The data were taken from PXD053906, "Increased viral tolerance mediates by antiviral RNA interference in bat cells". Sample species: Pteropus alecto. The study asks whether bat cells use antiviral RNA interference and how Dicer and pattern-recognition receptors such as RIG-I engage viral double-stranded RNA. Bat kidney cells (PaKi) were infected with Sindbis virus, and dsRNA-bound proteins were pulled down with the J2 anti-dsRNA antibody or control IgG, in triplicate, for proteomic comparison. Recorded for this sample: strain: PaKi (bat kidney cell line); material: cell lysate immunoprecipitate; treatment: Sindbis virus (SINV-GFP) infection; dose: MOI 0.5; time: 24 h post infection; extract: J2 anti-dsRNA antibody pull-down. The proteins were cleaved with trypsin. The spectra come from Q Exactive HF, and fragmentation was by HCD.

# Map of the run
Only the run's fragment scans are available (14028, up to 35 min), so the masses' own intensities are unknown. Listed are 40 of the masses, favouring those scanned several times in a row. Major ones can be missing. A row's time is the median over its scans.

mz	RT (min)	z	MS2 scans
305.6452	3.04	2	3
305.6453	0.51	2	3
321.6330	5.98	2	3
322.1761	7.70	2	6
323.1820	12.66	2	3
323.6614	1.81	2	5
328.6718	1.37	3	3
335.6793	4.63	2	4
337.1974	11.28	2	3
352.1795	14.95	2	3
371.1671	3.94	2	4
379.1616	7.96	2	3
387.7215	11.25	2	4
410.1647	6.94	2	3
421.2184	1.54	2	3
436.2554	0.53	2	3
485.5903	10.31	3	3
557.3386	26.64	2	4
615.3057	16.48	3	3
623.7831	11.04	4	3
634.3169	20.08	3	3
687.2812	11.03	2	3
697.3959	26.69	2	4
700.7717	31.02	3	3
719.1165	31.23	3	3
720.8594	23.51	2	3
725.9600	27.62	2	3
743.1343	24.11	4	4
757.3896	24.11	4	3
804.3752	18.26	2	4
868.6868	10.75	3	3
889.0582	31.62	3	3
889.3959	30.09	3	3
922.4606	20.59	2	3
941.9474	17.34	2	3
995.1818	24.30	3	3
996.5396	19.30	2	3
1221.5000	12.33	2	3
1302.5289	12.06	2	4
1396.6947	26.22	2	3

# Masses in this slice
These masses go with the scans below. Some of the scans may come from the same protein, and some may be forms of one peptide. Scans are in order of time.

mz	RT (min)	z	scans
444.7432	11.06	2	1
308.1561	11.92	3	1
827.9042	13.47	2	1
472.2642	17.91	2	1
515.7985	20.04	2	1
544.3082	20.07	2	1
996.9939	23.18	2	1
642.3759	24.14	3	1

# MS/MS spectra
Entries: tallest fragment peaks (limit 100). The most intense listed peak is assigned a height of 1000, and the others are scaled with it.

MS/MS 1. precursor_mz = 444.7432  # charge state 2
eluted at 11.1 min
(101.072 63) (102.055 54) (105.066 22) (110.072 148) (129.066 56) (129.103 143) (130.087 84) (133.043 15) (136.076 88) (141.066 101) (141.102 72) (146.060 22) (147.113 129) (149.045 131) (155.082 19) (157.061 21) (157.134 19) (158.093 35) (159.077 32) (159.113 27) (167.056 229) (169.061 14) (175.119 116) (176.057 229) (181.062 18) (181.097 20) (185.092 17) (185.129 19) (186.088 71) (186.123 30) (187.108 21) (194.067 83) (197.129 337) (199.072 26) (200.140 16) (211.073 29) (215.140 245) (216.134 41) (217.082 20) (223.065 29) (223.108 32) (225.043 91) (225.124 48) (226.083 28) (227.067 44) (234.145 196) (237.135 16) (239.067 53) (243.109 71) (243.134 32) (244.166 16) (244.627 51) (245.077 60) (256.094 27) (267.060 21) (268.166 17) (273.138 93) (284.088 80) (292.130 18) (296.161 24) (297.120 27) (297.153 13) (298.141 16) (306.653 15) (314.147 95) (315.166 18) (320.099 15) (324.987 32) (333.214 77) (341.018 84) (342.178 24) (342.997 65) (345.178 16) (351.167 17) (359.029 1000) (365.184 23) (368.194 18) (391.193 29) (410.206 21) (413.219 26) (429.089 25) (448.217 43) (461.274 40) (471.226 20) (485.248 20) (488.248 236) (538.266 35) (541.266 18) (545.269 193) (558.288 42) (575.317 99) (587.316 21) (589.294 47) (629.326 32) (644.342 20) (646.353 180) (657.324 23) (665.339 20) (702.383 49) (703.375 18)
Best match: ELANQVSK
ID confidence: highly likely
Source protein: Nucleolar RNA helicase 2 (PAL_GLEAN10020553, L5KDF5)
Ion assignments: y1 +K (147.113), y2 +S (234.145), y3 +V (333.214), y4 +Q (461.274), y5 +N (575.317), y6 +A (646.353), b2 +EL (243.134), y1-18 (129.103), y1-17 (130.087), y2-18 (216.134), y5-17 (558.288), y6-17 (629.326), y6-17(2+) (315.166), b2-18 (225.124), b3-18 (296.161), b4-18 (410.206), b5-18 (538.266), a1 (102.055), a2 (215.140), internal ANQ (314.147), internal NQV (342.178), Imm-Q (101.072)

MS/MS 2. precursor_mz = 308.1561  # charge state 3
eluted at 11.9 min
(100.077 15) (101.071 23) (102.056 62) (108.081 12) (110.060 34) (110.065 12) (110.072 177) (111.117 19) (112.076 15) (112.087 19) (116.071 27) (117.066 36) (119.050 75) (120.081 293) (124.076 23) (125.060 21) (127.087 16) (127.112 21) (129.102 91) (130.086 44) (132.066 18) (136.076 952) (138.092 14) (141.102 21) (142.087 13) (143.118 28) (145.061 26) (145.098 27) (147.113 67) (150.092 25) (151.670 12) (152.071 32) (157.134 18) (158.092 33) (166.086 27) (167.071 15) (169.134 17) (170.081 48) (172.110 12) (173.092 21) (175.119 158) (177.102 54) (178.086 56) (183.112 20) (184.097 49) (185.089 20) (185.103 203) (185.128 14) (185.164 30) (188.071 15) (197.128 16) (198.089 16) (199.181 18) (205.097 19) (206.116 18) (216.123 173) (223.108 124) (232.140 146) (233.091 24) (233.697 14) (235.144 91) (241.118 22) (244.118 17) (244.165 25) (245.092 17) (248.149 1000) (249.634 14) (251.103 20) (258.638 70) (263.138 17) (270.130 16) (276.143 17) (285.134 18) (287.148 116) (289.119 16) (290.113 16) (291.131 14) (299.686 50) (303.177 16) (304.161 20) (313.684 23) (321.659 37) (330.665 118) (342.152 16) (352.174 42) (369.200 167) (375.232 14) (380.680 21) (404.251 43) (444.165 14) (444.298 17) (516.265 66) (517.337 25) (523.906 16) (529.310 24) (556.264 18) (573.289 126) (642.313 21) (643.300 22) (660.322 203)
Best match: VYSGFHGR
ID confidence: almost certain
Source protein: Nucleolar RNA helicase 2 (PAL_GLEAN10020553, L5KDF5)
Ion assignments: y1 +R (175.119), y2 +G (232.140), y3 +H (369.200), y3(2+) (185.103), y4 +F (516.265), y4(2+) (258.638), y5 +G (573.289), y5(2+) (287.148), y6 +S (660.322), y6(2+) (330.665), b2 +VY (263.138), y1-17 (158.092), y3-17 (352.174), y5-17 (556.264), y6-18 (642.313), y6-17 (643.300), y6-18(2+) (321.659), a2 (235.144), internal SG-28 (117.066), internal SG (145.061), internal GF-28 (177.102), internal GF (205.097), internal YS-28 (223.108), internal YS-18 (233.091), internal YS (251.103), internal FH (285.134), Imm-H (110.072), Imm-R-17 (112.087), Imm-F (120.081), Imm-Y (136.076)

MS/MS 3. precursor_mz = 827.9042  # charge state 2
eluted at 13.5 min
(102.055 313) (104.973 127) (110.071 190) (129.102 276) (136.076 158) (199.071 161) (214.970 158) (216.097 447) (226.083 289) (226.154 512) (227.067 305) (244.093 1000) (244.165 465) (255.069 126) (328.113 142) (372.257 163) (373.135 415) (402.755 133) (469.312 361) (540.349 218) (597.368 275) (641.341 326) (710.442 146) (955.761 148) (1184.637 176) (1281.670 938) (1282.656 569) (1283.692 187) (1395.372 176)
Best match: NEEPSEEEIGAPKPK isolated at M+1
ID confidence: almost certain
Source protein: Nucleolar RNA helicase 2 (PAL_GLEAN10020553, L5KDF5)
Ion assignments: y2 +PK (244.165), y3 +K (372.257), y4 +P (469.312), y5 +A (540.349), y6 +G (597.368), y7 +I (710.442), y11 (1184.637), y12 +P (1281.670), y12(2+) (641.341), b2 +NE (244.093), b3 +E (373.135), y1-18 (129.102), y2-18 (226.154), b2-18 (226.083), b2-17 (227.067), a2 (216.097), Imm-E (102.055)

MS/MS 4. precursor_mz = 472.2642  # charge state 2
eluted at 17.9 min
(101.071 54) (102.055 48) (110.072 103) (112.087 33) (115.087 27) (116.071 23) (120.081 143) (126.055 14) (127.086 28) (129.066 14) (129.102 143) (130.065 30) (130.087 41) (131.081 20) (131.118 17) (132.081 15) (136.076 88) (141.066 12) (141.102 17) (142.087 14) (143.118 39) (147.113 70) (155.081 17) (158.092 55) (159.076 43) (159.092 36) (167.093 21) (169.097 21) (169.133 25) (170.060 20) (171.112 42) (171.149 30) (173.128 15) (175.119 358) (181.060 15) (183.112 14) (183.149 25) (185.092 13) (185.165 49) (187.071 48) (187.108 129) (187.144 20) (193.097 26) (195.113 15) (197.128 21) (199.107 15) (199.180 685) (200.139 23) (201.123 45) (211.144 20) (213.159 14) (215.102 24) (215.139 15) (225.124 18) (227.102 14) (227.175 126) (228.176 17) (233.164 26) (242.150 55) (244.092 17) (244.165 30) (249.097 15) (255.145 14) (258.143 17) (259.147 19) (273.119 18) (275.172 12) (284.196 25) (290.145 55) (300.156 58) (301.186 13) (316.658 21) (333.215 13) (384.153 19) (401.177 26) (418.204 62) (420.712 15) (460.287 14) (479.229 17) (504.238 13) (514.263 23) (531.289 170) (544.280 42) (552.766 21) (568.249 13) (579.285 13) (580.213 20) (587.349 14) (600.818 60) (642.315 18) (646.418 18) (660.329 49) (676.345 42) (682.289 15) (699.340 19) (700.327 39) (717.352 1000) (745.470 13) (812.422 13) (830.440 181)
Best match: LLGELQDR
ID confidence: almost certain
Source protein: Nucleolar RNA helicase 2 (PAL_GLEAN10020553, L5KDF5)
Ion assignments: y1 +R (175.119), y2 +D (290.145), y3 +Q (418.204), y4 +L (531.289), y5 +E (660.329), y6 +G (717.352), y7 +L (830.440), b2 +LL (227.175), b3 +G (284.196), y1-17 (158.092), y2-17 (273.119), y3-17 (401.177), y4-17 (514.263), y5-18 (642.315), y6-18 (699.340), y6-17 (700.327), y7-18 (812.422), a2 (199.180), internal LG-28 (143.118), internal GE-28 (159.076), internal LG (171.112), internal GE (187.071), internal LQ (242.150), internal QD (244.092), internal LGE (300.156), Imm-Q (101.071), Imm-E (102.055), Imm-R-17 (112.087), b2 13C (228.176)

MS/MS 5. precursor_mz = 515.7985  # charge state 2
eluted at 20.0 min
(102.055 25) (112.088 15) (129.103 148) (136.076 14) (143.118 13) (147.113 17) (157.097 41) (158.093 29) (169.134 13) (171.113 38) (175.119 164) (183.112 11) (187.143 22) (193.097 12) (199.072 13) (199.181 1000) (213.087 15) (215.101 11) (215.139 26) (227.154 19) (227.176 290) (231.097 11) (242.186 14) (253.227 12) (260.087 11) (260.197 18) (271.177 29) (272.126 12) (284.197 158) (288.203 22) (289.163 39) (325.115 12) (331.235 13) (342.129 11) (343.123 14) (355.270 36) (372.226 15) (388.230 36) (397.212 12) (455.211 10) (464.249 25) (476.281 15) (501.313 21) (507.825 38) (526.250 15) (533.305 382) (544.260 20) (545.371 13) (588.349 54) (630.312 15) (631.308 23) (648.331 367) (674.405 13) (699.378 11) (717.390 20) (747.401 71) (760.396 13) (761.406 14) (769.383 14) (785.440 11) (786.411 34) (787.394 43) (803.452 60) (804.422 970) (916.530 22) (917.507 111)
Best match: LLGVDGSTLR
ID confidence: almost certain
Source protein: Unconventional myosin-Ic (PAL_GLEAN10020002, L5JUE5)
Ion assignments: y1 +R (175.119), y2 +L (288.203), y4 +ST (476.281), y5 +G (533.305), y6 +D (648.331), y7 +V (747.401), y8 +G (804.422), y9 +L (917.507), b2 +LL (227.176), b3 +G (284.197), y1-17 (158.093), y2-17 (271.177), y3-17 (372.226), y6-17 (631.308), y8-18 (786.411), y8-17 (787.394), a2 (199.181), internal GV-28 (129.103), internal LG-28 (143.118), internal GV (157.097), internal LG (171.113), internal TL-28 (187.143), internal VD (215.101), internal TL (215.139), internal DGS (260.087), internal GVD (272.126), Imm-R-17 (112.088)

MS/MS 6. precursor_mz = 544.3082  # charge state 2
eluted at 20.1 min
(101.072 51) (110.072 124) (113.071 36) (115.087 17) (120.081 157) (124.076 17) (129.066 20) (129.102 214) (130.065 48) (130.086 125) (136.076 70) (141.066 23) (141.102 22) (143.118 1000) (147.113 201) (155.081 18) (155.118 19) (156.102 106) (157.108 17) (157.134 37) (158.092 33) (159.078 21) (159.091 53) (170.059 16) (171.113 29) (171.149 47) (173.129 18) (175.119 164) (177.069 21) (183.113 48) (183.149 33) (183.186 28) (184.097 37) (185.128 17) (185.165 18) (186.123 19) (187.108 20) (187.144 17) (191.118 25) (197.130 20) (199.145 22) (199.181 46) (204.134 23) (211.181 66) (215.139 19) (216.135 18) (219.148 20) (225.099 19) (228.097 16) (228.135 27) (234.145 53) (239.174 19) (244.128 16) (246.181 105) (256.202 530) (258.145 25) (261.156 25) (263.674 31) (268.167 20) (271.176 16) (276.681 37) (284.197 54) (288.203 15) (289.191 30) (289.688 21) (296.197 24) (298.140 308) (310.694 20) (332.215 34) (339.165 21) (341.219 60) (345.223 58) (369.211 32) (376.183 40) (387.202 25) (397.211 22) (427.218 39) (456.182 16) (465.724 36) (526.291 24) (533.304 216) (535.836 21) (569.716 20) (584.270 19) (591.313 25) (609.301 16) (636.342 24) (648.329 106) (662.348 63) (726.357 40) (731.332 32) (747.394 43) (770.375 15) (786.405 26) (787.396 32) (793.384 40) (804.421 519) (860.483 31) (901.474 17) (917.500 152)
Against scan 5, this peptide measures about 57.02 Da heavier. The peaks in common include scan 5's y1, y2, y5, y6, y7, y8 and y9. Moved by the same mass: that scan's b2 to 284.197, b3 to 341.219.
Best match: (cam)-LLGVDGSTLR
ID confidence: highly likely
Source protein: Unconventional myosin-Ic (PAL_GLEAN10020002, L5JUE5)
Ion assignments: y1 +R (175.119), y2 +L (288.203), y5 +GST (533.304), y6 +D (648.329), y7 +V (747.394), y8 +G (804.421), y9 +L (917.500), b1 +(cam)-L (171.113), b2 +L (284.197), b3 +G (341.219), y1-18 (157.108), y1-17 (158.092), y2-17 (271.176), y8-18 (786.405), y8-17 (787.396), a1 (143.118), a2 (256.202), internal TL-28 (187.144), internal TL-18 (197.130), internal TL (215.139)

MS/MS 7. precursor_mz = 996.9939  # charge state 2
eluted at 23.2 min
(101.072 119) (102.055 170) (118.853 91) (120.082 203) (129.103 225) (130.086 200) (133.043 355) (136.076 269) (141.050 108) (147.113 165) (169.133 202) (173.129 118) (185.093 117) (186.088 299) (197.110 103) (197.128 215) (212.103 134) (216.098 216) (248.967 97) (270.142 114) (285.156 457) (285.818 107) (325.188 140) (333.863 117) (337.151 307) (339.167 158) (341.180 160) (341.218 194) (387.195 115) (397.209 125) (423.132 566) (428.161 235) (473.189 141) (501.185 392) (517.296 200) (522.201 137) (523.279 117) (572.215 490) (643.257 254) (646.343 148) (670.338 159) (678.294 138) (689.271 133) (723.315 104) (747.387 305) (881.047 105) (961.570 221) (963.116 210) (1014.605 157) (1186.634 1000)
Best match: QGVC(cam)FDVPTAAVTEIQEK isolated at M+1
ID confidence: highly likely
Source protein: Nucleolar RNA helicase 2 (PAL_GLEAN10020553, L5KDF5)
Ion assignments: y1 +K (147.113), y4 +IQE (517.296), y5 +E (646.343), y6 +T (747.387), y11 (1186.634), b2 +QG (186.088), b3 +V (285.156), y1-18 (129.103), y1-17 (130.086), b4-17 (428.161), b6-18 (689.271), a1 (101.072), internal PTAA (341.180), internal C(cam)FD (423.132), internal VC(cam)FD (522.201), Imm-E (102.055), Imm-F (120.082), Imm-C(cam) (133.043)

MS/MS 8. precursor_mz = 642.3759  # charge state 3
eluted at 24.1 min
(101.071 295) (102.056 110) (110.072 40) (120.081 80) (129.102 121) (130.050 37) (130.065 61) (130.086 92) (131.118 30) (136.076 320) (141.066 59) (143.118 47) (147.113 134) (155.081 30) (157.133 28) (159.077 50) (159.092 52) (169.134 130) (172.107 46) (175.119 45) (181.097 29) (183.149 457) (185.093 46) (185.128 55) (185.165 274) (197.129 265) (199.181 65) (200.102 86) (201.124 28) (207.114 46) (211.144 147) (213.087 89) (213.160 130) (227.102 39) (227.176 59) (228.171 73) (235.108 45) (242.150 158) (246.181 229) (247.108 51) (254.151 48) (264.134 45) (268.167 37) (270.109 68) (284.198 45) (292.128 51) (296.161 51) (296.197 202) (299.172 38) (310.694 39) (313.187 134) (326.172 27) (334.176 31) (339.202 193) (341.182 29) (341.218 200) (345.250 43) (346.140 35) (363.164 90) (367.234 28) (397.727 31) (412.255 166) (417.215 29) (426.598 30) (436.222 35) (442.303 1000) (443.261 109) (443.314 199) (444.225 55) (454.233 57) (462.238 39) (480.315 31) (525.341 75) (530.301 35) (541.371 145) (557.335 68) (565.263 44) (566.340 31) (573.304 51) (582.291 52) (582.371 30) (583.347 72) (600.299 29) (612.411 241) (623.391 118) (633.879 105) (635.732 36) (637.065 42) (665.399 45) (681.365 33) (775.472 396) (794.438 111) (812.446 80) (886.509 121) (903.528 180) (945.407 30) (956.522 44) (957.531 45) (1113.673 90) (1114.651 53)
Best match: VLQALGTEPIQYAVPVVK
ID confidence: almost certain
Source protein: Unconventional myosin-Ic (PAL_GLEAN10020002, L5JUE5)
Ion assignments: y1 +K (147.113), y2 +V (246.181), y3 +V (345.250), y4 +P (442.303), y5 +V (541.371), y6 +A (612.411), y7 +Y (775.472), y8 +Q (903.528), y10 +PI (1113.673), y10(2+) (557.335), b2 +VL (213.160), b3 +Q (341.218), b4 +A (412.255), b5 +L (525.341), b8 +GTE (812.446), y1-18 (129.102), y1-17 (130.086), y2-18 (228.171), y8-17 (886.509), b7-18 (665.399), b8-18 (794.438), a2 (185.165), internal GT-18 (141.066), internal AL-28 (157.133), internal GT (159.077), internal VP-28 (169.134), internal QA-28 (172.107), internal PI-28 (183.149), internal AL (185.128), internal VP (197.129), internal QA (200.102), internal YA-28 (207.114), internal PI (211.144), internal EP (227.102), internal YA (235.108), internal LQ (242.150), internal QY-28 (264.134), internal AVP (268.167), internal QY (292.128), internal VPV (296.197), internal LQA (313.187), internal YAV (334.176), internal PIQ (339.202), internal QYA (363.164), internal AVPV (367.234), internal QYAV (462.238), internal PIQYA (573.304), Imm-Q (101.071), Imm-E (102.056), Imm-Y (136.076)

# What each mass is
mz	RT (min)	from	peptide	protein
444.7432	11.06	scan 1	ELANQVSK	Nucleolar RNA helicase 2 (L5KDF5)
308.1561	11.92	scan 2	VYSGFHGR	Nucleolar RNA helicase 2 (L5KDF5)
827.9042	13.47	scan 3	NEEPSEEEIGAPKPK isolated at M+1	Nucleolar RNA helicase 2 (L5KDF5)
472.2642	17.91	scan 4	LLGELQDR	Nucleolar RNA helicase 2 (L5KDF5)
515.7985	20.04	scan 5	LLGVDGSTLR	Unconventional myosin-Ic (L5JUE5)
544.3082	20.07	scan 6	(cam)-LLGVDGSTLR	Unconventional myosin-Ic (L5JUE5)
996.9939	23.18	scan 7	QGVC(cam)FDVPTAAVTEIQEK isolated at M+1	Nucleolar RNA helicase 2 (L5KDF5)
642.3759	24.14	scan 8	VLQALGTEPIQYAVPVVK	Unconventional myosin-Ic (L5JUE5)

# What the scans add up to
- Scans 1, 2, 3, 4 and 7: 5 peptides of Nucleolar RNA helicase 2 (PAL_GLEAN10020553, L5KDF5). These scans cover residues 118-132, 249-256, 272-279, 434-441 and 680-697 of its 784 residues.
- Scans 5, 6 and 8: 2 peptides of Unconventional myosin-Ic (PAL_GLEAN10020002, L5JUE5). These scans cover residues 306-315 and 852-869 of its 1001 residues.